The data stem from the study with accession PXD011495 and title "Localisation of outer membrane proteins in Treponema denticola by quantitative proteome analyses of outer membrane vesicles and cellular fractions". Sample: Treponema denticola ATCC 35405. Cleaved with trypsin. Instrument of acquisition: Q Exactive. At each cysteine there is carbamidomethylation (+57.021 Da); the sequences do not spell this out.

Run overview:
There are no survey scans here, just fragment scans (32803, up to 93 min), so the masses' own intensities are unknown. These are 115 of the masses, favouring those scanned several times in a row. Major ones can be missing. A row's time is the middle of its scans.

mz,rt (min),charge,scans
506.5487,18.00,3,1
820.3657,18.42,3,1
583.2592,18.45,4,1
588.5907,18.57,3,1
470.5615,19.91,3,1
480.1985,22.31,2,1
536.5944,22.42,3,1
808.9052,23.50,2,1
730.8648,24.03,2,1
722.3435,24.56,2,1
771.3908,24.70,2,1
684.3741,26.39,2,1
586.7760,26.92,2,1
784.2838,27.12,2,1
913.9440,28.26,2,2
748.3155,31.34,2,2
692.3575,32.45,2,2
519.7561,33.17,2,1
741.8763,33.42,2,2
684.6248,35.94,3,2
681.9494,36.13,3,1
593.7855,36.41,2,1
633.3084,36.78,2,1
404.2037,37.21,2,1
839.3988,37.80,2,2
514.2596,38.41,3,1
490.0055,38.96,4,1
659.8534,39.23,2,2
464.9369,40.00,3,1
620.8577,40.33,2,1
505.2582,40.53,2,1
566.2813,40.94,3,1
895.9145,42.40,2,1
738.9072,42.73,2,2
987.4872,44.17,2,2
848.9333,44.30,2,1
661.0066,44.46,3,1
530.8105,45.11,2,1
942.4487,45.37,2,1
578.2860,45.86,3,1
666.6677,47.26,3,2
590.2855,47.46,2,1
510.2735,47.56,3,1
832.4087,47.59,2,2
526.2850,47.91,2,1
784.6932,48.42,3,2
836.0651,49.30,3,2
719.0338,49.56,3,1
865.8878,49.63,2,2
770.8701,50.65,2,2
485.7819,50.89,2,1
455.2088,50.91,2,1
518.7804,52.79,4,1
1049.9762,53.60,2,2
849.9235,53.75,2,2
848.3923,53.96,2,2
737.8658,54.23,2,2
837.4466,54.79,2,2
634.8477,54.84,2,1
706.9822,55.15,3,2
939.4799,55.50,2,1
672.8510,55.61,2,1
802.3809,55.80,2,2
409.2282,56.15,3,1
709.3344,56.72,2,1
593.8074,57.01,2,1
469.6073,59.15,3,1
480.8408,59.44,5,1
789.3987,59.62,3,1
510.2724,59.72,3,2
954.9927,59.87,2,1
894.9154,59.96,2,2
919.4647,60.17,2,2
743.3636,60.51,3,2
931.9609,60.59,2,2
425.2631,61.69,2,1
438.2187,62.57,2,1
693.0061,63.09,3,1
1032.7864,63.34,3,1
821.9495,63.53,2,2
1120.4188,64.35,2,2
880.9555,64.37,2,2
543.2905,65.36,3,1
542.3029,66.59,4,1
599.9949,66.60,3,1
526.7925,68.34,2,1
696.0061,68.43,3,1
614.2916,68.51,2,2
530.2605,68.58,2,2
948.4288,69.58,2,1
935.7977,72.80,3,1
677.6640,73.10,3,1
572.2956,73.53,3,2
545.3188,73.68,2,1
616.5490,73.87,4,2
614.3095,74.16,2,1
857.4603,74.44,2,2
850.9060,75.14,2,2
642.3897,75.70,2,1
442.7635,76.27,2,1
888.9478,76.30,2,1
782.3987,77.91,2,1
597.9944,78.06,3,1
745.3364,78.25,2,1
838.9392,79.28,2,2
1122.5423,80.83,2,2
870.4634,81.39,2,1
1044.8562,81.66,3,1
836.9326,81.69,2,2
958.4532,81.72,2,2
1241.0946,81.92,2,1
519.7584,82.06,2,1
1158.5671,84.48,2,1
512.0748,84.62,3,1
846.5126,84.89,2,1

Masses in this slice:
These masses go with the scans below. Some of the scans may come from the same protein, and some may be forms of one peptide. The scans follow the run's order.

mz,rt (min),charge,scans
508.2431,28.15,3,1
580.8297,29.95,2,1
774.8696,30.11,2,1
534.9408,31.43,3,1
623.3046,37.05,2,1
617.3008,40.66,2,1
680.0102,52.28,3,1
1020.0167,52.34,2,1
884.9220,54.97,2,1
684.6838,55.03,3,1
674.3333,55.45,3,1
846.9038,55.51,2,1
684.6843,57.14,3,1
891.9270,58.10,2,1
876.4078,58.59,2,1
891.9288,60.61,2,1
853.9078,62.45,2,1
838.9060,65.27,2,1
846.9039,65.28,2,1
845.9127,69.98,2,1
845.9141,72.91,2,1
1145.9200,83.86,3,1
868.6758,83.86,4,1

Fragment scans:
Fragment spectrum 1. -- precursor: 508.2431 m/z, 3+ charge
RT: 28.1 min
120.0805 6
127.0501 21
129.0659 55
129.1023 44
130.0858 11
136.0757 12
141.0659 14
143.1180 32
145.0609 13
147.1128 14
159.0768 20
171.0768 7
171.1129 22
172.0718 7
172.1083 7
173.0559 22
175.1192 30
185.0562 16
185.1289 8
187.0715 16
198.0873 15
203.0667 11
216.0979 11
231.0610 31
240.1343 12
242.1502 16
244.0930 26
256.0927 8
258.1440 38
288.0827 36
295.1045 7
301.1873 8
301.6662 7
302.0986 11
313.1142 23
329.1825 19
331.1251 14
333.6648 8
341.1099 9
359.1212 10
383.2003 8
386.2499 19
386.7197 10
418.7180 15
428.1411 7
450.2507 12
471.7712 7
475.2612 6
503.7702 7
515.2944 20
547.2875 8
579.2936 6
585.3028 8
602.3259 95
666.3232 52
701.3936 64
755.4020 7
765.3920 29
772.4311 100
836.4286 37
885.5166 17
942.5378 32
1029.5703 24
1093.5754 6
Leading candidate: AGDDASGLAVSEKM[+15.9949]R
Probability: 0.99
Annotated peaks: 129.0659 [b2], 175.1192 [y1], 216.0979 [a3], 240.1343 [int. SGL-18], 242.1502 [int. GLA], 244.0930 [b3], 258.1440 [int. SGL], 288.0827 [int. GDD], 301.6662 [y5-64^2], 302.0986 [int. DDA], 329.1825 [int. ASGL], 331.1251 [a4], 333.6648 [y5^2], 341.1099 [b4-18], 359.1212 [b4], 383.2003 [y6^2], 386.2499 [y3-64], 386.7197 [y7-64^2], 418.7180 [y7^2], 450.2507 [y3], 471.7712 [y9-64^2], 475.2612 [y8^2], 503.7702 [y9^2], 515.2944 [y4-64], 547.2875 [y10^2], 579.2936 [y4], 602.3259 [y5-64], 666.3232 [y5], 701.3936 [y6-64], 765.3920 [y6], 772.4311 [y7-64], 836.4286 [y7], 885.5166 [y8-64], 942.5378 [y9-64], 1029.5703 [y10-64], 1093.5754 [y10]

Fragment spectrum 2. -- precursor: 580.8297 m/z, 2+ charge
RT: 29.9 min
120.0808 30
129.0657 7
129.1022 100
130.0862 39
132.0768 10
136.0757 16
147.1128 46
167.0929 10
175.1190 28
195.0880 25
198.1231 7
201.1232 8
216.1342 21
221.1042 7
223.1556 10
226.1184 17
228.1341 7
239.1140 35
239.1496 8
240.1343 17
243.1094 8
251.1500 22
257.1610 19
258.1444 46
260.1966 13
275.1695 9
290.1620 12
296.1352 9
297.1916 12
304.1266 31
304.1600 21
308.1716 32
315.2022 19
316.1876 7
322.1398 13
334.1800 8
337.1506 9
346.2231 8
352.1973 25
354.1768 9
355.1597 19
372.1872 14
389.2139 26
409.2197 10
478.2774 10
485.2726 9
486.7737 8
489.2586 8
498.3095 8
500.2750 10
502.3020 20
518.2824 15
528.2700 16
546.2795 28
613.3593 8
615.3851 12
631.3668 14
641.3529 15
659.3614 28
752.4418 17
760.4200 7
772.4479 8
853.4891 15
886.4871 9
Leading candidate: LGHTHLLNQK
Probability: 0.99
Annotated peaks: 129.1022 [y1-18], 130.0862 [y1-17], 147.1128 [y1], 257.1610 [y2-18], 258.1444 [y2-17], 275.1695 [y2], 290.1620 [b3-18], 296.1352 [int. GHT], 308.1716 [b3], 352.1973 [int. THL], 372.1872 [y3-17], 389.2139 [y3], 409.2197 [b4], 478.2774 [int. HLLN], 485.2726 [y4-17], 486.7737 [y8-18^2], 489.2586 [int. HTHL], 502.3020 [y4], 518.2824 [a5], 528.2700 [b5-18], 546.2795 [b5], 615.3851 [y5], 631.3668 [a6], 641.3529 [b6-18], 659.3614 [b6], 752.4418 [y6], 772.4479 [b7], 853.4891 [y7], 886.4871 [b8]

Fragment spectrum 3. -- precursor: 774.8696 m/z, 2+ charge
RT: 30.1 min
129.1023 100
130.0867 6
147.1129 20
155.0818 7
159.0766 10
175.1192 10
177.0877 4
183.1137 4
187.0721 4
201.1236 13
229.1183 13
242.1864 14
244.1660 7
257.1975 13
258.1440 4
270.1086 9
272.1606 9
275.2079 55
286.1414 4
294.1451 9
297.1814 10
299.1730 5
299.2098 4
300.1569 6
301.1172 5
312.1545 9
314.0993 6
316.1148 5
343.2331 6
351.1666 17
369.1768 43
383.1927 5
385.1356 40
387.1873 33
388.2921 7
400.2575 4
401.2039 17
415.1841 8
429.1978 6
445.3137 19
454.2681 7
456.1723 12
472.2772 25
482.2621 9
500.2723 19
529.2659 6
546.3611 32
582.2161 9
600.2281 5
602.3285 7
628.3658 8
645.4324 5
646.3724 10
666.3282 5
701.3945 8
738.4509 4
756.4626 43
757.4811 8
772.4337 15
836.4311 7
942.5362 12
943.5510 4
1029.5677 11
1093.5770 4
Leading candidate: [+26.0157]-AGDDASGLAVSEKM[+15.9949]R
Probability: 0.40
Lower-ranked matches: anything else (confidence 0.60)
Annotated peaks: 155.0818 [b2], 175.1192 [y1], 270.1086 [b3], 385.1356 [b4], 456.1723 [b5], 582.2161 [b7-18], 600.2281 [b7], 602.3285 [y5-64], 666.3282 [y5], 701.3945 [y6-64], 772.4337 [y7-64], 836.4311 [y7], 942.5362 [y9-64], 1029.5677 [y10-64], 1093.5770 [y10]

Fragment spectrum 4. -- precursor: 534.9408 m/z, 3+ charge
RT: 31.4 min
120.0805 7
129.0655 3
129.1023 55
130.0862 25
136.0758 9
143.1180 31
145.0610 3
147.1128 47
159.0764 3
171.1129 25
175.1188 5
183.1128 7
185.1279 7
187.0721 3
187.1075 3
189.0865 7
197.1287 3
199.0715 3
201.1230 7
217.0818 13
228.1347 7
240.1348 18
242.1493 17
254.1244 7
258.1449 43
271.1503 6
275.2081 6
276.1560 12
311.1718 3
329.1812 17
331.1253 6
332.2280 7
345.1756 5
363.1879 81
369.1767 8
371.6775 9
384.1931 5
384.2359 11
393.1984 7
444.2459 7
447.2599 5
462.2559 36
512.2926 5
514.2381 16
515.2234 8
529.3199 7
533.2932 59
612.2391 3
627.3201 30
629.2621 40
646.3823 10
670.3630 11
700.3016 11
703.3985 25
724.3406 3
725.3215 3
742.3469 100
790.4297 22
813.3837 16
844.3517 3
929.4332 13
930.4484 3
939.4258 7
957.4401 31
Leading candidate: INRAGDDASGLAVSEK
Probability: 0.99
Annotated peaks: 129.0655 [int. AG], 129.1023 [y1-18], 130.0862 [y1-17], 143.1180 [int. GL-28], 145.0610 [int. SG], 147.1128 [y1], 159.0764 [int. AS], 171.1129 [int. GL], 185.1279 [int. LA], 187.0721 [int. DA], 187.1075 [int. VS], 189.0865 [int. SE-28], 199.0715 [int. SE-18], 217.0818 [int. SE], 228.1347 [b2], 242.1493 [int. GLA], 258.1449 [y2-18], 271.1503 [int. NR], 276.1560 [y2], 329.1812 [int. ASGL], 331.1253 [int. DASG], 345.1756 [y3-18], 363.1879 [y3], 371.6775 [b7^2], 384.2359 [b3], 444.2459 [y4-18], 462.2559 [y4], 512.2926 [b5], 533.2932 [y5], 627.3201 [b6], 646.3823 [y6], 703.3985 [y7], 724.3406 [b7-18], 725.3215 [b7-17], 742.3469 [b7], 790.4297 [y8], 813.3837 [b8], 939.4258 [b10-18], 957.4401 [b10]

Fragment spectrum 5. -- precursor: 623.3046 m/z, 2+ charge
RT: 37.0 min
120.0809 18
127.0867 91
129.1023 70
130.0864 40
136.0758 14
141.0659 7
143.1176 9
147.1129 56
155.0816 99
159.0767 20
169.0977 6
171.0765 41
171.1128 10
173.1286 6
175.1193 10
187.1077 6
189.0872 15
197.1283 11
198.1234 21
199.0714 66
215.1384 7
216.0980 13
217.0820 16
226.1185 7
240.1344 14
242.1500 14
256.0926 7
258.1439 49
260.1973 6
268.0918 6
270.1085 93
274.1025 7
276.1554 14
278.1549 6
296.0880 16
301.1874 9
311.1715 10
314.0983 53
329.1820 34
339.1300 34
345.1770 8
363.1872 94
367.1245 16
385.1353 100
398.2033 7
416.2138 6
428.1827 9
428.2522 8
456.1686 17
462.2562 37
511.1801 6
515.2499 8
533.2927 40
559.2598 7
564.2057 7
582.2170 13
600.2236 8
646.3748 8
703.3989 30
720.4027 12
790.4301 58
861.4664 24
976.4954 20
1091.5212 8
Compared with scan 4, this peptide measures about 357.21 Da lighter. The peaks in common include that scan's y1, y2, y3, y4, y5, y6, y7 and y8. Shifted by that mass: scan 4's b5 to 155.0816 (b2 here), b6 to 270.1085 (b3 here), b7 to 385.1353 (b4 here), b8 to 456.1686 (b5 here), b10 to 600.2236 (b7 here).
Leading candidate: [+26.0157]-AGDDASGLAVSEK
Probability: 0.90
Annotated peaks: 127.0867 [a2], 129.1023 [y1-18], 130.0864 [y1-17], 141.0659 [int. AS-18], 143.1176 [int. GL-28], 147.1129 [y1], 155.0816 [b2], 159.0767 [int. AS], 169.0977 [int. VS-18], 171.1128 [int. GL], 187.1077 [int. VS], 189.0872 [int. SE-28], 199.0714 [int. SE-18], 216.0980 [int. ASG], 217.0820 [int. SE], 242.1500 [int. GLA], 256.0926 [int. DAS-18], 258.1439 [y2-18], 270.1085 [b3], 274.1025 [int. DAS], 276.1554 [y2], 329.1820 [int. ASGL], 345.1770 [y3-18], 363.1872 [y3], 367.1245 [b4-18], 385.1353 [b4], 456.1686 [b5], 462.2562 [y4], 533.2927 [y5], 582.2170 [b7-18], 600.2236 [b7], 646.3748 [y6], 703.3989 [y7], 790.4301 [y8], 861.4664 [y9], 976.4954 [y10], 1091.5212 [y11]

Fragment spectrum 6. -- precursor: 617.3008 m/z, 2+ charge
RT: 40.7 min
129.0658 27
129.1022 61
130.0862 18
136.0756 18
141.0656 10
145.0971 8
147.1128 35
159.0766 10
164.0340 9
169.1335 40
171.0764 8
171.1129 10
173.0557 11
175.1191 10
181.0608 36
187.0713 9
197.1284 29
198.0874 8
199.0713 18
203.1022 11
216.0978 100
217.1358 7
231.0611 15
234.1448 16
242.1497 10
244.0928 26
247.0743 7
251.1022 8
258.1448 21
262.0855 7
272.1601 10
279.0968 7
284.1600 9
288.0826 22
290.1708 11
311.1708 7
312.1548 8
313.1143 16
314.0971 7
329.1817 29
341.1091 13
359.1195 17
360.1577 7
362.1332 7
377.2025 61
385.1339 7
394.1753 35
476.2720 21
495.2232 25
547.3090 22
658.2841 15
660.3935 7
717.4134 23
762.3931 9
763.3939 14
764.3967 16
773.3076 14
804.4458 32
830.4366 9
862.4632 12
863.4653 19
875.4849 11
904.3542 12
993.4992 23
Relative to scan 1, this peptide measures about 289.12 Da lighter. Shared peaks include that scan's b2, b3 and b4. Shifted by that mass: that scan's y4 to 290.1708 (y2 here), y5 to 377.2025 (y3 here), y6 to 476.2720 (y4 here), y7 to 547.3090 (y5 here), y10 to 804.4458 (y8 here).
Leading candidate: AGDDASGLAVSE[+14.0157]K
Probability: 0.90
Annotated peaks: 129.0658 [b2], 129.1022 [y1-18], 130.0862 [y1-17], 147.1128 [y1], 216.0978 [a3], 242.1497 [int. GLA], 244.0928 [b3], 258.1448 [int. SGL], 272.1601 [y2-18], 288.0826 [int. GDD], 290.1708 [y2], 329.1817 [int. ASGL], 341.1091 [b4-18], 359.1195 [b4], 377.2025 [y3], 476.2720 [y4], 547.3090 [y5], 660.3935 [y6], 717.4134 [y7], 804.4458 [y8], 875.4849 [y9]

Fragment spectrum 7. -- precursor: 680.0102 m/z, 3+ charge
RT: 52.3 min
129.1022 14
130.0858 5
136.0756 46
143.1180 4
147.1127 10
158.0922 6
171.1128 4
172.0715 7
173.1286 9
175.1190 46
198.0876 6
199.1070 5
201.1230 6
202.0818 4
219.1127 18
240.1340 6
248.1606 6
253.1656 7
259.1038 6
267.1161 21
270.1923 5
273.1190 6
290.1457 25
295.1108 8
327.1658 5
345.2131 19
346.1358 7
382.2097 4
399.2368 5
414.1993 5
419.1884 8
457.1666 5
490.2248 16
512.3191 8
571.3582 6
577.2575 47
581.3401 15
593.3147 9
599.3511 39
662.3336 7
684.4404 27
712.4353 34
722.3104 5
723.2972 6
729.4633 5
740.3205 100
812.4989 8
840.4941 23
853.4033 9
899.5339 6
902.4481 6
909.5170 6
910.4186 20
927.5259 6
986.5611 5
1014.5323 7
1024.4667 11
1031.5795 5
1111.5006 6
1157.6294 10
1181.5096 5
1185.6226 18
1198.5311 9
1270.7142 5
Leading candidate: IRELSIQSSNGIYSAEDR
Probability: 0.99
Annotated peaks: 136.0756 [imm Y], 143.1180 [int. GI-28], 158.0922 [y1-17], 171.1128 [int. GI], 172.0715 [int. NG], 173.1286 [int. LS-28], 175.1190 [y1], 201.1230 [int. LS], 202.0818 [int. SN], 253.1656 [b2-17], 259.1038 [int. SNG], 270.1923 [b2], 273.1190 [y2-17], 290.1457 [y2], 346.1358 [int. SSNG], 382.2097 [b3-17], 399.2368 [b3], 419.1884 [y3], 490.2248 [y4], 512.3191 [b4], 571.3582 [a5], 577.2575 [y5], 581.3401 [b5-18], 593.3147 [b11^2], 599.3511 [b5], 684.4404 [a6], 712.4353 [b6], 722.3104 [y6-18], 723.2972 [y6-17], 740.3205 [y6], 812.4989 [a7], 840.4941 [b7], 853.4033 [y7], 899.5339 [a8], 909.5170 [b8-18], 910.4186 [y8], 927.5259 [b8], 1024.4667 [y9], 1111.5006 [y10], 1157.6294 [a11], 1181.5096 [y11-17], 1185.6226 [b11], 1198.5311 [y11]

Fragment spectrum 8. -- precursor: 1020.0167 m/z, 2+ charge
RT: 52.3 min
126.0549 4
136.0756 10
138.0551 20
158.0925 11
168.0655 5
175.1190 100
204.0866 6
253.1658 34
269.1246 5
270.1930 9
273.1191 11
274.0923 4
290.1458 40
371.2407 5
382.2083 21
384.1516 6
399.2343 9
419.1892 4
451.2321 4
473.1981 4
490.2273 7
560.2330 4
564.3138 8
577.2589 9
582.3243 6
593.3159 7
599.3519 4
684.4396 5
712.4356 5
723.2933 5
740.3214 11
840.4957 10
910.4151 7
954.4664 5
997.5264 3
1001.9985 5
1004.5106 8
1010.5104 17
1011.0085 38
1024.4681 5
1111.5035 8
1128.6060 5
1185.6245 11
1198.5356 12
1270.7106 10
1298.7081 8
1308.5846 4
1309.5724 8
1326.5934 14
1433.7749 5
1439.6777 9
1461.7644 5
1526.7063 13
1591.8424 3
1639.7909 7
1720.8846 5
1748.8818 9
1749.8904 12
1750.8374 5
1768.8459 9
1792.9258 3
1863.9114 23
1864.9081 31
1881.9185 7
Leading candidate: IRELSIQSSNGIYSAEDR at M+1
Probability: 0.99
Annotated peaks: 136.0756 [imm Y], 158.0925 [y1-17], 175.1190 [y1], 253.1658 [b2-17], 270.1930 [b2], 273.1191 [y2-17], 290.1458 [y2], 371.2407 [a3], 382.2083 [b3-17], 399.2343 [b3], 419.1892 [y3], 473.1981 [y4-17], 490.2273 [y4], 560.2330 [y5-17], 577.2589 [y5], 582.3243 [b5-17], 593.3159 [b11^2], 599.3519 [b5], 684.4396 [a6], 712.4356 [b6], 723.2933 [y6-17], 740.3214 [y6], 840.4957 [b7], 954.4664 [y17-17^2], 997.5264 [b9-17], 1010.5104 [precursor-18^2], 1011.0085 [precursor-17^2], 1024.4681 [y9], 1111.5035 [y10], 1128.6060 [b10], 1185.6245 [b11], 1198.5356 [y11], 1270.7106 [a12], 1298.7081 [b12], 1308.5846 [y12-18], 1309.5724 [y12-17], 1326.5934 [y12], 1433.7749 [a13], 1439.6777 [y13], 1461.7644 [b13], 1526.7063 [y14], 1639.7909 [y15], 1720.8846 [a16], 1748.8818 [b16], 1749.8904 [b16 iso1], 1750.8374 [y16-18], 1768.8459 [y16], 1863.9114 [b17], 1864.9081 [b17 iso1]

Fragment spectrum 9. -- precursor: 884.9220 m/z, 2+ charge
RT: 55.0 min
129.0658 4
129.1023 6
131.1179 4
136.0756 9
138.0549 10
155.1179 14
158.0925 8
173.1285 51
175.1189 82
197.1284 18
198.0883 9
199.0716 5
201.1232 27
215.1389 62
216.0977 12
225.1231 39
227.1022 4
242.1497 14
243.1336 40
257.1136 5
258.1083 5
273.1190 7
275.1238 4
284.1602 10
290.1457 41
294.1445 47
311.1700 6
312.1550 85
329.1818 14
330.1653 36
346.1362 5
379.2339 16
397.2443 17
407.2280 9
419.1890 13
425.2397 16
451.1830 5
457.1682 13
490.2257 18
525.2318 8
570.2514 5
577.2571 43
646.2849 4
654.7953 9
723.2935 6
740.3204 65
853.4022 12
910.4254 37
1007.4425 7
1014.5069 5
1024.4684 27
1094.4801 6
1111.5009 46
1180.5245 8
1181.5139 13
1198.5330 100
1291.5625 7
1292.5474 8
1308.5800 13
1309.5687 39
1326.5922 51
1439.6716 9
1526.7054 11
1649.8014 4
Relative to scan 7, this peptide measures about 269.18 Da lighter. The peaks in common include that scan's y4, y5, y6, y7, y8, y9, y10 and y11. Shifted by that mass: that scan's b4 to 243.1336 (b2 here), b5 to 330.1653 (b3 here).
Leading candidate: ELSIQSSNGIYSAEDR
Probability: 0.99
Annotated peaks: 136.0756 [imm Y], 158.0925 [y1-17], 173.1285 [int. LS-28], 175.1189 [y1], 198.0883 [int. QS-18], 201.1232 [int. LS], 215.1389 [a2], 216.0977 [int. QS], 225.1231 [b2-18], 242.1497 [int. IQ], 243.1336 [b2], 273.1190 [y2-17], 290.1457 [y2], 311.1700 [int. SIQ-18], 312.1550 [b3-18], 329.1818 [int. SIQ], 330.1653 [b3], 346.1362 [int. SSNG], 419.1890 [y3], 425.2397 [b4-18], 451.1830 [int. YSAE], 490.2257 [y4], 577.2571 [y5], 654.7953 [y12-18^2], 723.2935 [y6-17], 740.3204 [y6], 853.4022 [y7], 910.4254 [y8], 1007.4425 [y9-17], 1024.4684 [y9], 1094.4801 [y10-17], 1111.5009 [y10], 1180.5245 [y11-18], 1181.5139 [y11-17], 1198.5330 [y11], 1308.5800 [y12-18], 1309.5687 [y12-17], 1326.5922 [y12], 1439.6716 [y13], 1526.7054 [y14]

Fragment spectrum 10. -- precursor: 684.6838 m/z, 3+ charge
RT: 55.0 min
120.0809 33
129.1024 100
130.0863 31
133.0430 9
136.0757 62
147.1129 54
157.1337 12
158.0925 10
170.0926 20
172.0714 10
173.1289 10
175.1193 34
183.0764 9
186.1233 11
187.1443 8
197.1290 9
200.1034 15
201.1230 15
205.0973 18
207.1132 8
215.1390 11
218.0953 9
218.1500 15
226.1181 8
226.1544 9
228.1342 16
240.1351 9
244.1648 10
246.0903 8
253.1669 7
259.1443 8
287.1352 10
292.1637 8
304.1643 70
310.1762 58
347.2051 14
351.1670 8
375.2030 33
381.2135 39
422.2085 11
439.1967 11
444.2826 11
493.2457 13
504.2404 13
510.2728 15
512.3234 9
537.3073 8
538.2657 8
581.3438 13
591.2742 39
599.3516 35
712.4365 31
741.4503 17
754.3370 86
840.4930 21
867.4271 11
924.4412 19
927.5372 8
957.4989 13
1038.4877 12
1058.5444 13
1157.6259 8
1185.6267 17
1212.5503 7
Leading candidate: unknown

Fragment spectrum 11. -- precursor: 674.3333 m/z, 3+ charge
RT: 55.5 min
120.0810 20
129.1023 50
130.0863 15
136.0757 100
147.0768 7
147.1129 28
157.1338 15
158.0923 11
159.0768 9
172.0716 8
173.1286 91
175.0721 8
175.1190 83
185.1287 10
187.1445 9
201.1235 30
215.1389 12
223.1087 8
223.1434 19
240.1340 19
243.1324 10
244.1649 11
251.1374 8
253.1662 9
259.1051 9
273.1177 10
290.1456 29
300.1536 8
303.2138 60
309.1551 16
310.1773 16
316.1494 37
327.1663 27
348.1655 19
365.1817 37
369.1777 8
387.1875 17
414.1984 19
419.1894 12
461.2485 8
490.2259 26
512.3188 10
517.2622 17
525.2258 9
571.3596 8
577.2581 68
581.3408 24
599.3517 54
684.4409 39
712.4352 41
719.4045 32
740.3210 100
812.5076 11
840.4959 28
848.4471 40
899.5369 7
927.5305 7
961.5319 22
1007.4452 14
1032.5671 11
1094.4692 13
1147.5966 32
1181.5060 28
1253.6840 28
Compared with scan 7, this peptide measures about 17.03 Da lighter. The peaks in common include that scan's b7, b8, y1, y2, y3, y4, y5 and y6. Shifted by that mass: scan 7's y9 to 1007.4452, y10 to 1094.4692, y11 to 1181.5060.
Leading candidate: IRELSIQSSN[-17.0265]GIYSAEDR
Probability: 0.70
Lower-ranked matches: anything else (confidence 0.30)
Annotated peaks: 136.0757 [imm Y], 147.0768 [int. SS-28], 158.0923 [y1-17], 159.0768 [int. SA], 173.1286 [int. LS-28], 175.0721 [int. SS], 175.1190 [y1], 201.1235 [int. LS], 215.1389 [int. EL-28], 243.1324 [int. EL], 253.1662 [b2-17], 273.1177 [y2-17], 290.1456 [y2], 419.1894 [y3], 490.2259 [y4], 512.3188 [b4], 571.3596 [a5], 577.2581 [y5], 581.3408 [b5-18], 599.3517 [b5], 684.4409 [a6], 712.4352 [b6], 740.3210 [y6], 840.4959 [b7], 899.5369 [a8], 927.5305 [b8], 1007.4452 [y9], 1094.4692 [y10], 1181.5060 [y11]

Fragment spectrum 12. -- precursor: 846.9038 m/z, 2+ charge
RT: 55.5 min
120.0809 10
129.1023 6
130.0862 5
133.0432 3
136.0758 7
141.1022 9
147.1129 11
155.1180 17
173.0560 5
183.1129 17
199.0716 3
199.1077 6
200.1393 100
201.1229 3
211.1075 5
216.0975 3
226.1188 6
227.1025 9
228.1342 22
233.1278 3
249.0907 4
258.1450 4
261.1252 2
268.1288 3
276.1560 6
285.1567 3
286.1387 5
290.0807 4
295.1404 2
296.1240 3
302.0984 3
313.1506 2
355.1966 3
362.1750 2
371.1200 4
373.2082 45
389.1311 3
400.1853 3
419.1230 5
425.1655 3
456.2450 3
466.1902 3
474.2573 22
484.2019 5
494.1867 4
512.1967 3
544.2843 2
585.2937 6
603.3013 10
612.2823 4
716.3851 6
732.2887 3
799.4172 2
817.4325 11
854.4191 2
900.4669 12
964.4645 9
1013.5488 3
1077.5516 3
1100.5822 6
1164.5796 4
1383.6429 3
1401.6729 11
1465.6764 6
Leading candidate: NIGDESIM[+15.9949]TIETPEK
Probability: 0.99
Annotated peaks: 129.1023 [y1-18], 130.0862 [y1-17], 147.1129 [y1], 173.0560 [int. GD], 183.1129 [int. SI-18], 199.1077 [int. TP], 200.1393 [a2], 201.1229 [int. SI], 211.1075 [b2-17], 227.1025 [int. PE], 228.1342 [b2], 249.0907 [int. M[+15.9949]T], 258.1450 [y2-18], 261.1252 [int. IM[+15.9949]], 268.1288 [b3-17], 276.1560 [y2], 285.1567 [b3], 286.1387 [int. IGD], 302.0984 [int. GDE], 355.1966 [y3-18], 362.1750 [int. IM[+15.9949]T], 373.2082 [y3], 389.1311 [int. GDES], 400.1853 [b4], 456.2450 [y4-18], 474.2573 [y4], 512.1967 [b5-17], 585.2937 [y5-18], 603.3013 [y5], 716.3851 [y6], 799.4172 [y7-18], 817.4325 [y7], 900.4669 [y8-64], 964.4645 [y8], 1013.5488 [y9-64], 1077.5516 [y9], 1100.5822 [y10-64], 1164.5796 [y10], 1401.6729 [y13-64], 1465.6764 [y13]

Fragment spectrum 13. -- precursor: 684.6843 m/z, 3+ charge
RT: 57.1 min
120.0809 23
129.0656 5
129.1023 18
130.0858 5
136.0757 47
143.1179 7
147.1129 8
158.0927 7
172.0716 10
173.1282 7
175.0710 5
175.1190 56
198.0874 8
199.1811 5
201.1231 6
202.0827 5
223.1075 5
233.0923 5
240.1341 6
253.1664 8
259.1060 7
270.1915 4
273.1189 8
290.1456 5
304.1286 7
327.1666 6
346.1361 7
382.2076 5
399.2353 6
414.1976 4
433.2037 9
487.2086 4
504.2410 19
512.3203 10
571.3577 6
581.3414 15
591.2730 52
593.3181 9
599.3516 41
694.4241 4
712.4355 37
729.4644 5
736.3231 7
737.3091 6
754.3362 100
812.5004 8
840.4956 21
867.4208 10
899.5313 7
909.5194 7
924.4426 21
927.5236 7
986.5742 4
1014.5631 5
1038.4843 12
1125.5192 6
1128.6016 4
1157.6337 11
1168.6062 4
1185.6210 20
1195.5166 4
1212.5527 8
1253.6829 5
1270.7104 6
Against scan 7, this peptide measures about 14.02 Da heavier. Shared peaks include scan 7's b5, b6, b7, b8, b11, b11^2, y1 and y2. Shifted by that mass: that scan's y3 to 433.2037, y4 to 504.2410, y5 to 591.2730, y6 to 754.3362, y7 to 867.4208.
Leading candidate: IRELSIQSSNGIYSAE[+14.0157]DR
Probability: 0.90
Annotated peaks: 136.0757 [imm Y], 158.0927 [y1-17], 172.0716 [int. NG], 173.1282 [int. LS-28], 175.0710 [int. SS], 175.1190 [y1], 201.1231 [int. LS], 202.0827 [int. SN], 253.1664 [b2-17], 259.1060 [int. SNG], 270.1915 [b2], 273.1189 [y2-17], 290.1456 [y2], 346.1361 [int. SSNG], 382.2076 [b3-17], 399.2353 [b3], 433.2037 [y3], 504.2410 [y4], 512.3203 [b4], 571.3577 [a5], 581.3414 [b5-18], 591.2730 [y5], 593.3181 [b11^2], 599.3516 [b5], 694.4241 [b6-18], 712.4355 [b6], 736.3231 [y6-18], 737.3091 [y6-17], 754.3362 [y6], 812.5004 [a7], 840.4956 [b7], 867.4208 [y7], 899.5313 [a8], 909.5194 [b8-18], 924.4426 [y8], 927.5236 [b8], 1014.5631 [b9], 1038.4843 [y9], 1125.5192 [y10], 1128.6016 [b10], 1157.6337 [a11], 1168.6062 [b11-17], 1185.6210 [b11], 1195.5166 [y11-17], 1212.5527 [y11]

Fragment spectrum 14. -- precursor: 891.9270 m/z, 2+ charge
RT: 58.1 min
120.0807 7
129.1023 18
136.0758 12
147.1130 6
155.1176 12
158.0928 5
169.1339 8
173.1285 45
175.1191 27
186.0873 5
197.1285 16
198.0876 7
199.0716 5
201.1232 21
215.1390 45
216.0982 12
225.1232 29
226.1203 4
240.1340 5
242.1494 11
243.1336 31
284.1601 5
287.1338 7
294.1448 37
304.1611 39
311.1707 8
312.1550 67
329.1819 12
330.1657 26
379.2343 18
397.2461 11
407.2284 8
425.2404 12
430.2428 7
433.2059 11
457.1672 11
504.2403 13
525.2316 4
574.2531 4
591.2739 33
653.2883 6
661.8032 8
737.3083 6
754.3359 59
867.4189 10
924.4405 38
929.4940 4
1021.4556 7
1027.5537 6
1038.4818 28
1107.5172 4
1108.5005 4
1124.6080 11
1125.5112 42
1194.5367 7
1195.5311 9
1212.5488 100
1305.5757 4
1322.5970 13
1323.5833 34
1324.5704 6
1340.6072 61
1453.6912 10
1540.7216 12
Leading candidate: no peptide assigned

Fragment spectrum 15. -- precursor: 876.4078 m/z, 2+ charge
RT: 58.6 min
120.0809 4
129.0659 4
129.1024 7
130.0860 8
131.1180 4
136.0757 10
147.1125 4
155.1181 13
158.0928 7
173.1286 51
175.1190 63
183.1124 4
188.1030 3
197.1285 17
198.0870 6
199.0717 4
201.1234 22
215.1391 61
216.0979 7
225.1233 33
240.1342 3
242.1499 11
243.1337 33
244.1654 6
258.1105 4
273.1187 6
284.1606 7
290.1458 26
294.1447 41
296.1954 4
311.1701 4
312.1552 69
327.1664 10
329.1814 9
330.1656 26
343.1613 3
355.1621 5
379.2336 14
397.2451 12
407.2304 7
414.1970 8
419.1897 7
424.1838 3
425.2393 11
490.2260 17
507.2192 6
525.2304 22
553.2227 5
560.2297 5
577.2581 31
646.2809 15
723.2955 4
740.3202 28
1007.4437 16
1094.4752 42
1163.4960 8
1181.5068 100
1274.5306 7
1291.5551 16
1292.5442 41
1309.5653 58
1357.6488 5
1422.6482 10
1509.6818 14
Relative to scan 9, this peptide measures about 17.03 Da lighter. Recurring here: scan 9's b2, b3, y1, y2, y3, y4, y5 and y6. Shifted by that mass: that scan's y9 to 1007.4437, y10 to 1094.4752, y11 to 1181.5068, y12 to 1309.5653, y13 to 1422.6482.
Leading candidate: ELSIQSSN[-17.0265]GIYSAEDR
Probability: 0.70
Lower-ranked matches: anything else (confidence 0.30)
Annotated peaks: 136.0757 [imm Y], 158.0928 [y1-17], 173.1286 [int. LS-28], 175.1190 [y1], 183.1124 [int. LS-18], 188.1030 [int. QS-28], 198.0870 [int. QS-18], 201.1234 [int. LS], 215.1391 [a2], 216.0979 [int. QS], 225.1233 [b2-18], 242.1499 [int. IQ], 243.1337 [b2], 273.1187 [y2-17], 290.1458 [y2], 311.1701 [int. SIQ-18], 312.1552 [b3-18], 329.1814 [int. SIQ], 330.1656 [b3], 355.1621 [int. SN[-17.0265]GI], 419.1897 [y3], 425.2393 [b4-18], 490.2260 [y4], 560.2297 [y5-17], 577.2581 [y5], 646.2809 [y12-18^2], 723.2955 [y6-17], 740.3202 [y6], 1007.4437 [y9], 1094.4752 [y10], 1163.4960 [y11-18], 1181.5068 [y11], 1291.5551 [y12-18], 1292.5442 [y12-17], 1309.5653 [y12], 1422.6482 [y13], 1509.6818 [y14]

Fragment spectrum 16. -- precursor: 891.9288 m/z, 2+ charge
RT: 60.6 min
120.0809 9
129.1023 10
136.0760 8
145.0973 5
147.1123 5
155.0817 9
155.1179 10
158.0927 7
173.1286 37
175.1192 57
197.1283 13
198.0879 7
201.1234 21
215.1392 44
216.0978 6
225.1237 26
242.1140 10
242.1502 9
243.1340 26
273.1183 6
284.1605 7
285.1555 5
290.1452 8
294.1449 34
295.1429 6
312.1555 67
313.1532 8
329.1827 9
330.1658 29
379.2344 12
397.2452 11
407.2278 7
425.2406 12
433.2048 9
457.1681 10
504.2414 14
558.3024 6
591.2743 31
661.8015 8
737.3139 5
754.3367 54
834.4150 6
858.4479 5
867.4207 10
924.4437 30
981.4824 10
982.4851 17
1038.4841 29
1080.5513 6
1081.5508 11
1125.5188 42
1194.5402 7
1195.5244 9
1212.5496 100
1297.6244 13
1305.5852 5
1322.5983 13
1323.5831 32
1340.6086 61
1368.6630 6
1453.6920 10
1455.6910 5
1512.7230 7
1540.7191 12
Relative to scan 9, this peptide measures about 14.01 Da heavier. Recurring here: that scan's b2, b3, y1 and y2. Shifted by that mass: that scan's y3 to 433.2048, y4 to 504.2414, y5 to 591.2743, y6 to 754.3367, y7 to 867.4207.
Leading candidate: ELSIQSSNGIYSAE[+14.0157]DR
Probability: 0.90
Annotated peaks: 136.0760 [imm Y], 158.0927 [y1-17], 173.1286 [int. LS-28], 175.1192 [y1], 198.0879 [int. QS-18], 201.1234 [int. LS], 215.1392 [a2], 216.0978 [int. QS], 225.1237 [b2-18], 242.1502 [int. IQ], 243.1340 [b2], 273.1183 [y2-17], 285.1555 [int. NGI], 290.1452 [y2], 312.1555 [b3-18], 329.1827 [int. SIQ], 330.1658 [b3], 425.2406 [b4-18], 433.2048 [y3], 504.2414 [y4], 591.2743 [y5], 661.8015 [y12-18^2], 737.3139 [y6-17], 754.3367 [y6], 867.4207 [y7], 924.4437 [y8], 1038.4841 [y9], 1125.5188 [y10], 1194.5402 [y11-18], 1195.5244 [y11-17], 1212.5496 [y11], 1322.5983 [y12-18], 1323.5831 [y12-17], 1340.6086 [y12], 1453.6920 [y13], 1540.7191 [y14]

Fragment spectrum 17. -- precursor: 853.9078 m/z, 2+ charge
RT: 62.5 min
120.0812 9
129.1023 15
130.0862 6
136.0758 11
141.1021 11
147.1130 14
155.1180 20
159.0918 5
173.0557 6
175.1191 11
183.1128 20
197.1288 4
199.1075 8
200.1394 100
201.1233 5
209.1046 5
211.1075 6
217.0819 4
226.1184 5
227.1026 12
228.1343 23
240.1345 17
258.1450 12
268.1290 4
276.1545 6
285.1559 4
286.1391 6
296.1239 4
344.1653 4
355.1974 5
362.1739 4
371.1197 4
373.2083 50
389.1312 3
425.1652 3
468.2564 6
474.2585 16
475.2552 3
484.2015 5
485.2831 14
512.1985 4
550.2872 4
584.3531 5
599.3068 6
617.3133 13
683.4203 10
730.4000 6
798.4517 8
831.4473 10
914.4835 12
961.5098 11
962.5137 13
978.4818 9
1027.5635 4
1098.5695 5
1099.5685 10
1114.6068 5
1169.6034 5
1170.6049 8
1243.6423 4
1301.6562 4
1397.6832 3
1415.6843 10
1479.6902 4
Against scan 12, this peptide measures about 14.01 Da heavier. Recurring here: that scan's b2, b3, y1, y2, y3 and y4. Moved by the same mass: that scan's y5 to 617.3133, y6 to 730.4000, y7 to 831.4473, y8 to 978.4818, y13 to 1479.6902.
Leading candidate: NIGDESIM[+15.9949]TIE[+14.0157]TPEK
Probability: 0.90
Annotated peaks: 129.1023 [y1-18], 130.0862 [y1-17], 147.1130 [y1], 173.0557 [int. GD], 183.1128 [int. SI-18], 199.1075 [int. TP], 200.1394 [a2], 201.1233 [int. SI], 211.1075 [b2-17], 217.0819 [int. ES], 227.1026 [int. PE], 228.1343 [b2], 258.1450 [y2-18], 268.1290 [b3-17], 276.1545 [y2], 285.1559 [b3], 286.1391 [int. IGD], 344.1653 [int. IM[+15.9949]T-18], 355.1974 [y3-18], 362.1739 [int. IM[+15.9949]T], 373.2083 [y3], 389.1312 [int. GDES], 474.2585 [y4], 475.2552 [int. IM[+15.9949]TI], 512.1985 [b5-17], 599.3068 [y5-18], 617.3133 [y5], 730.4000 [y6], 831.4473 [y7], 914.4835 [y8-64], 978.4818 [y8], 1027.5635 [y9-64], 1114.6068 [y10-64], 1243.6423 [y11-64], 1415.6843 [y13-64], 1479.6902 [y13]

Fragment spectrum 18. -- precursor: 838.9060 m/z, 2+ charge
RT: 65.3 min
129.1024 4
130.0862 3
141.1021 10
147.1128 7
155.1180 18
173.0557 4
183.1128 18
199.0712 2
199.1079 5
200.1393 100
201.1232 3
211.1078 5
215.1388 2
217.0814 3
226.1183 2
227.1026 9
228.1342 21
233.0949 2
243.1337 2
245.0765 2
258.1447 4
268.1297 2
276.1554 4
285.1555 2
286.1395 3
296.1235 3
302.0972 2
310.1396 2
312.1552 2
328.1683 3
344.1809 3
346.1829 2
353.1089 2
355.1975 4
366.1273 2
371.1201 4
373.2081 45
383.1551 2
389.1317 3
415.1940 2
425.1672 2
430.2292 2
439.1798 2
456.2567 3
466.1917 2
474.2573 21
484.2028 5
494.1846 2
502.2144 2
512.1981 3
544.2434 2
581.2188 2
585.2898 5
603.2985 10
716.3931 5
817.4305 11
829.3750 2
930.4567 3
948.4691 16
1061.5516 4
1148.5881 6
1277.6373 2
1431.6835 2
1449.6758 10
Relative to scan 12, the neutral mass is about 16.00 Da lighter. Recurring here: that scan's b2, b3, y1, y2, y3, y4, y5 and y7. Moved by the same mass: scan 12's y8 to 948.4691, y9 to 1061.5516, y10 to 1148.5881, y13 to 1449.6758.
Leading candidate: NIGDESIMTIETPEK
Probability: 0.99
Annotated peaks: 129.1024 [y1-18], 130.0862 [y1-17], 147.1128 [y1], 173.0557 [int. GD], 183.1128 [int. SI-18], 199.0712 [int. ES-18], 199.1079 [int. TP], 200.1393 [a2], 201.1232 [int. SI], 211.1078 [b2-17], 215.1388 [int. TI], 217.0814 [int. ES], 227.1026 [int. PE], 228.1342 [b2], 233.0949 [int. MT], 243.1337 [int. IE], 245.0765 [int. DE], 258.1447 [y2-18], 268.1297 [b3-17], 276.1554 [y2], 285.1555 [b3], 286.1395 [int. IGD], 302.0972 [int. GDE], 344.1809 [int. TIE], 355.1975 [y3-18], 373.2081 [y3], 383.1551 [b4-17], 389.1317 [int. GDES], 474.2573 [y4], 512.1981 [b5-17], 585.2898 [y5-18], 603.2985 [y5], 817.4305 [y7], 930.4567 [y8-18], 948.4691 [y8], 1061.5516 [y9], 1148.5881 [y10], 1277.6373 [y11], 1449.6758 [y13]

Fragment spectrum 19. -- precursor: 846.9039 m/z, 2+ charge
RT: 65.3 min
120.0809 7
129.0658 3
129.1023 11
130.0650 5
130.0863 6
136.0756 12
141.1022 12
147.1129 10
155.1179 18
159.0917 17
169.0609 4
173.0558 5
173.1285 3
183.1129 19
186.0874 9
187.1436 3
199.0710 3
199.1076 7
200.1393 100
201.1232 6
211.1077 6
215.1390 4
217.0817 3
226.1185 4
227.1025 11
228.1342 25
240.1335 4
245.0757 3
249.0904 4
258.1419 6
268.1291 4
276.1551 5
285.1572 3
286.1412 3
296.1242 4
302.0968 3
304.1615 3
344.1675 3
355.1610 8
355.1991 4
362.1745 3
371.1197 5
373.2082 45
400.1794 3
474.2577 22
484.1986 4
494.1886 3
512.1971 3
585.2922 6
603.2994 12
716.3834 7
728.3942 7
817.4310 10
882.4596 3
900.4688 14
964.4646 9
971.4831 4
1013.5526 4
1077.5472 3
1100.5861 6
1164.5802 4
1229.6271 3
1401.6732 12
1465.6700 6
Same precursor as scan 12, but 10 min later. Recurring here: that scan's y4, y5, y6, y7, y8, y9, y10 and y13.
Leading candidate: NIGDESIM[+15.9949]TIETPEK
Probability: 0.99
Annotated peaks: 129.1023 [y1-18], 130.0863 [y1-17], 147.1129 [y1], 173.0558 [int. GD], 173.1285 [int. SI-28], 183.1129 [int. SI-18], 187.1436 [int. TI-28], 199.0710 [int. ES-18], 199.1076 [int. TP], 200.1393 [a2], 201.1232 [int. SI], 211.1077 [b2-17], 215.1390 [int. TI], 217.0817 [int. ES], 227.1025 [int. PE], 228.1342 [b2], 245.0757 [int. DE], 249.0904 [int. M[+15.9949]T], 258.1419 [y2-18], 268.1291 [b3-17], 276.1551 [y2], 285.1572 [b3], 286.1412 [int. IGD], 302.0968 [int. GDE], 355.1991 [y3-18], 362.1745 [int. IM[+15.9949]T], 373.2082 [y3], 400.1794 [b4], 474.2577 [y4], 512.1971 [b5-17], 585.2922 [y5-18], 603.2994 [y5], 716.3834 [y6], 817.4310 [y7], 900.4688 [y8-64], 964.4646 [y8], 1013.5526 [y9-64], 1077.5472 [y9], 1100.5861 [y10-64], 1164.5802 [y10], 1229.6271 [y11-64], 1401.6732 [y13-64], 1465.6700 [y13]

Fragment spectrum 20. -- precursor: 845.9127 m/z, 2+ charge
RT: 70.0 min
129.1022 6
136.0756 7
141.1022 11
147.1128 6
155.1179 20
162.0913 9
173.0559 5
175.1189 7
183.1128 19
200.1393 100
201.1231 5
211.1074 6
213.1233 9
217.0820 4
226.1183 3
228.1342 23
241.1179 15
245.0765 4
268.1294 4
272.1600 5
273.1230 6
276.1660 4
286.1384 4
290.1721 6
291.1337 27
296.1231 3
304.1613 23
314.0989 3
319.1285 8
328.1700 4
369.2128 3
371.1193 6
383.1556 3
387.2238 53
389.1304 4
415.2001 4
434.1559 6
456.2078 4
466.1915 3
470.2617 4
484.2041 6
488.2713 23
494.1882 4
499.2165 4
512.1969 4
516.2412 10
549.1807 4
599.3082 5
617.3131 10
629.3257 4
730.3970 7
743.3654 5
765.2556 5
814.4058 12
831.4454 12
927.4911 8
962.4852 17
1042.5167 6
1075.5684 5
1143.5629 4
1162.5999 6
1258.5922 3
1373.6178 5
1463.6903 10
Compared with scan 18, this peptide measures about 14.01 Da heavier. The peaks in common include that scan's b2 and y1. Shifted by that mass: scan 18's y2 to 290.1721, y3 to 387.2238, y4 to 488.2713, y5 to 617.3131, y7 to 831.4454.
Leading candidate: NIGDESIMTIETPE[+14.0157]K
Probability: 0.90
Annotated peaks: 129.1022 [y1-18], 147.1128 [y1], 173.0559 [int. GD], 183.1128 [int. SI-18], 200.1393 [a2], 201.1231 [int. SI], 211.1074 [b2-17], 213.1233 [int. PE[+14.0157]-28], 217.0820 [int. ES], 228.1342 [b2], 241.1179 [int. PE[+14.0157]], 245.0765 [int. DE], 268.1294 [b3-17], 272.1600 [y2-18], 286.1384 [int. IGD], 290.1721 [y2], 369.2128 [y3-18], 383.1556 [b4-17], 387.2238 [y3], 389.1304 [int. GDES], 470.2617 [y4-18], 488.2713 [y4], 512.1969 [b5-17], 599.3082 [y5-18], 617.3131 [y5], 730.3970 [y6], 831.4454 [y7], 962.4852 [y8], 1075.5684 [y9], 1162.5999 [y10], 1463.6903 [y13]

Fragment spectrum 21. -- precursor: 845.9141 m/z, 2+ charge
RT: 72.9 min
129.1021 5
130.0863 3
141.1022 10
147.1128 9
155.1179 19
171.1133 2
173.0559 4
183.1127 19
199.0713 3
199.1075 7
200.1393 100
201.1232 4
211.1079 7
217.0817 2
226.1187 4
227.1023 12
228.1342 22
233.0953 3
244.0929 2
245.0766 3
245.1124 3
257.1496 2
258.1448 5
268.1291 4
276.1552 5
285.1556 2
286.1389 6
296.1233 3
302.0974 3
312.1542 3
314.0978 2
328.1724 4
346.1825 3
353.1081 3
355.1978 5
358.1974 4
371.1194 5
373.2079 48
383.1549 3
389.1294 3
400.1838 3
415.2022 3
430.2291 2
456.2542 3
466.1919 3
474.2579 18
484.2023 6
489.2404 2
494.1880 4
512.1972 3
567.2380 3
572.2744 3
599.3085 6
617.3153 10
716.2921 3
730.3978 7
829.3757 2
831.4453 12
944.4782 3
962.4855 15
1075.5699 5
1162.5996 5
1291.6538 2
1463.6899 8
The same precursor as scan 20, but 3 min later. A modification may sit on another residue here, which would move the fragments between the two sites. Shared peaks include that scan's y1, y5, y6, y7, y8, y9, y10 and y13.
Leading candidate: NIGDESIMTIE[+14.0157]TPEK
Probability: 0.90
Annotated peaks: 129.1021 [y1-18], 130.0863 [y1-17], 147.1128 [y1], 171.1133 [int. IG], 173.0559 [int. GD], 183.1127 [int. SI-18], 199.0713 [int. ES-18], 199.1075 [int. TP], 200.1393 [a2], 201.1232 [int. SI], 211.1079 [b2-17], 217.0817 [int. ES], 227.1023 [int. PE], 228.1342 [b2], 233.0953 [int. MT], 245.0766 [int. DE], 245.1124 [int. E[+14.0157]T], 257.1496 [int. IE[+14.0157]], 258.1448 [y2-18], 268.1291 [b3-17], 276.1552 [y2], 285.1556 [b3], 286.1389 [int. IGD], 302.0974 [int. GDE], 355.1978 [y3-18], 358.1974 [int. TIE[+14.0157]], 373.2079 [y3], 383.1549 [b4-17], 389.1294 [int. GDES], 400.1838 [b4], 474.2579 [y4], 489.2404 [int. MTIE[+14.0157]], 512.1972 [b5-17], 599.3085 [y5-18], 617.3153 [y5], 730.3978 [y6], 831.4453 [y7], 944.4782 [y8-18], 962.4855 [y8], 1075.5699 [y9], 1162.5996 [y10], 1291.6538 [y11], 1463.6899 [y13]

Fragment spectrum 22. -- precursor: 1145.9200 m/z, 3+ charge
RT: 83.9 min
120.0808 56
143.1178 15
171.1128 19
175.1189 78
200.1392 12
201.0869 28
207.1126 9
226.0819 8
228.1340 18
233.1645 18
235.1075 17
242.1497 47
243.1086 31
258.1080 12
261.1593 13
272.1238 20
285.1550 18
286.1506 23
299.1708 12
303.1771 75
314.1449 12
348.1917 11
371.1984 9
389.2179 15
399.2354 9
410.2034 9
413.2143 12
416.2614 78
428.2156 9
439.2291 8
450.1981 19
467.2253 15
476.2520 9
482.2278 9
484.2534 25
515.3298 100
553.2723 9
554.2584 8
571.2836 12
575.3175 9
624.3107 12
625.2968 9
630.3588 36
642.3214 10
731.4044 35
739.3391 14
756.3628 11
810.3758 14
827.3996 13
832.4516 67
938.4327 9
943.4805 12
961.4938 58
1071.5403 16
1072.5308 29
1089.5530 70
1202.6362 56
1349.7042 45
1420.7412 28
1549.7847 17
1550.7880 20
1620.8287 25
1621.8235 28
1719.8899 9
Leading candidate: GLNQASANAQNGISFIQVAEAFLQETTDVIQR at M+2
Probability: 0.98
Annotated peaks: 120.0808 [imm F], 143.1178 [a2], 171.1128 [b2], 175.1189 [y1], 200.1392 [int. LN-28], 201.0869 [int. AE], 207.1126 [int. SF-28], 228.1340 [int. LN], 233.1645 [int. FI-28], 235.1075 [int. SF], 242.1497 [int. IQ], 243.1086 [int. NQ], 258.1080 [int. QE], 261.1593 [int. FI], 272.1238 [int. AEA], 285.1550 [b3], 286.1506 [y2-17], 299.1708 [int. QVA], 303.1771 [y2], 314.1449 [int. NQA], 348.1917 [int. ISF], 389.2179 [int. FIQ], 399.2354 [y3-17], 413.2143 [b4], 416.2614 [y3], 428.2156 [int. QVAE], 467.2253 [b5-17], 476.2520 [int. SFIQ], 484.2534 [b5], 515.3298 [y4], 553.2723 [b6-18], 554.2584 [b6-17], 571.2836 [b6], 624.3107 [b7-18], 625.2968 [b7-17], 630.3588 [y5], 642.3214 [b7], 731.4044 [y6], 739.3391 [b8-17], 756.3628 [b8], 810.3758 [b9-17], 827.3996 [b9], 832.4516 [y7], 938.4327 [b10-17], 943.4805 [y8-18], 961.4938 [y8], 1071.5403 [y9-18], 1072.5308 [y9-17], 1089.5530 [y9], 1202.6362 [y10], 1349.7042 [y11], 1420.7412 [y12], 1549.7847 [y13], 1550.7880 [y13 iso1], 1620.8287 [y14], 1621.8235 [y14 iso1], 1719.8899 [y15]

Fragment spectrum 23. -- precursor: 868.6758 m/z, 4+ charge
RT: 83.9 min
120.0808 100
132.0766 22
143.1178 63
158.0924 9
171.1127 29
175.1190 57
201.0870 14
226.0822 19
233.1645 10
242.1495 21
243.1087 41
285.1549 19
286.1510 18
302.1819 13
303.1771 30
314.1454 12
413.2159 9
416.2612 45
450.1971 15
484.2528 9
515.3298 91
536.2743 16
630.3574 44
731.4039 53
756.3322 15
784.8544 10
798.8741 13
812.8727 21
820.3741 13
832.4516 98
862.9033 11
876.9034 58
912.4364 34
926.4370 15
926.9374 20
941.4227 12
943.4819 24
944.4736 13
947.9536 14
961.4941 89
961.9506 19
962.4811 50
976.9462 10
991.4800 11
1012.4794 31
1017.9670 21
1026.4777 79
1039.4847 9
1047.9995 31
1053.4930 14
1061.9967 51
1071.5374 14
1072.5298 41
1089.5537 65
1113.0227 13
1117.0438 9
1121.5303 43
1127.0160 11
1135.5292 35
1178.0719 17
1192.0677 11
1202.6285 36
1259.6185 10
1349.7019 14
Leading candidate: GLNQASANAQNGISFIQVAEAFLQETTDVIQR, carrying a calcium ion in place of two protons (+37.947 Da) at an undetermined site
Probability: 0.90
Annotated peaks: 120.0808 [imm F], 143.1178 [a2], 158.0924 [y1-17], 171.1127 [b2], 175.1190 [y1], 242.1495 [int. IQ], 243.1087 [int. NQ], 285.1549 [b3], 286.1510 [y2-17], 303.1771 [y2], 314.1454 [int. NQA], 413.2159 [b4], 416.2612 [y3], 484.2528 [b5], 515.3298 [y4], 536.2743 [y9-18^2], 630.3574 [y5], 731.4039 [y6], 832.4516 [y7], 943.4819 [y8-18], 944.4736 [y8-17], 961.4941 [y8], 991.4800 [y17-17^2], 1071.5374 [y9-18], 1072.5298 [y9-17], 1089.5537 [y9], 1117.0438 [y19^2], 1202.6285 [y10], 1349.7019 [y11]

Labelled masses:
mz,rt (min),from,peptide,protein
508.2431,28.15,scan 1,AGDDASGLAVSEKM[+15.9949]R,Flagellin (Q73NZ6)
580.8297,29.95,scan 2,LGHTHLLNQK,Flagellin (Q73NZ6)
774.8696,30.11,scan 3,[+26.0157]-AGDDASGLAVSEKM[+15.9949]R (only a guess),"Flagellin (Q73NZ6), if the peptide is right"
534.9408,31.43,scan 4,INRAGDDASGLAVSEK,Flagellin (Q73NZ6)
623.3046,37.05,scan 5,[+26.0157]-AGDDASGLAVSEK,Flagellin (Q73NZ6)
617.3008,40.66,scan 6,AGDDASGLAVSE[+14.0157]K,Flagellin (Q73NZ6)
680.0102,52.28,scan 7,IRELSIQSSNGIYSAEDR,Flagellin (Q73NZ6)
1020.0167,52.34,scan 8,IRELSIQSSNGIYSAEDR at M+1,Flagellin (Q73NZ6)
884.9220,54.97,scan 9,ELSIQSSNGIYSAEDR,Flagellin (Q73NZ6)
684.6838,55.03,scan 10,unknown,-
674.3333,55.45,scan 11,IRELSIQSSN[-17.0265]GIYSAEDR (uncertain),"Flagellin (Q73NZ6), if the peptide is right"
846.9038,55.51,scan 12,NIGDESIM[+15.9949]TIETPEK,Flagellin (Q73NZ6)
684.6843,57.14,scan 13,IRELSIQSSNGIYSAE[+14.0157]DR,Flagellin (Q73NZ6)
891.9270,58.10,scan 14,unknown,-
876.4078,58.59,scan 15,ELSIQSSN[-17.0265]GIYSAEDR (uncertain),"Flagellin (Q73NZ6), if the peptide is right"
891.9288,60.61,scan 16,ELSIQSSNGIYSAE[+14.0157]DR,Flagellin (Q73NZ6)
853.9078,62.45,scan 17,NIGDESIM[+15.9949]TIE[+14.0157]TPEK,Flagellin (Q73NZ6)
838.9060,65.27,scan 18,NIGDESIMTIETPEK,Flagellin (Q73NZ6)
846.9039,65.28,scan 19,NIGDESIM[+15.9949]TIETPEK,Flagellin (Q73NZ6)
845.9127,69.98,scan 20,NIGDESIMTIETPE[+14.0157]K,Flagellin (Q73NZ6)
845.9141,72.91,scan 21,NIGDESIMTIE[+14.0157]TPEK,Flagellin (Q73NZ6)
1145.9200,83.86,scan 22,GLNQASANAQNGISFIQVAEAFLQETTDVIQR at M+2,Flagellin (Q73NZ6)
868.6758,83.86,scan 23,GLNQASANAQNGISFIQVAEAFLQETTDVIQR with a calcium ion in place of two protons (+37.947 Da); the site is not settled,Flagellin (Q73NZ6)

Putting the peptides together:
- Scans 1, 2, 4, 5, 6, 7, 8, 9, 12, 13, 16, 17, 18, 19, 20, 21, 22 and 23: 8 peptides of Flagellin (TDE_1004, Q73NZ6). These scans cover residues 16-25, 36-53, 58-107 and 181-195 of its 286 residues. Scans 3, 11 and 15 may belong here too.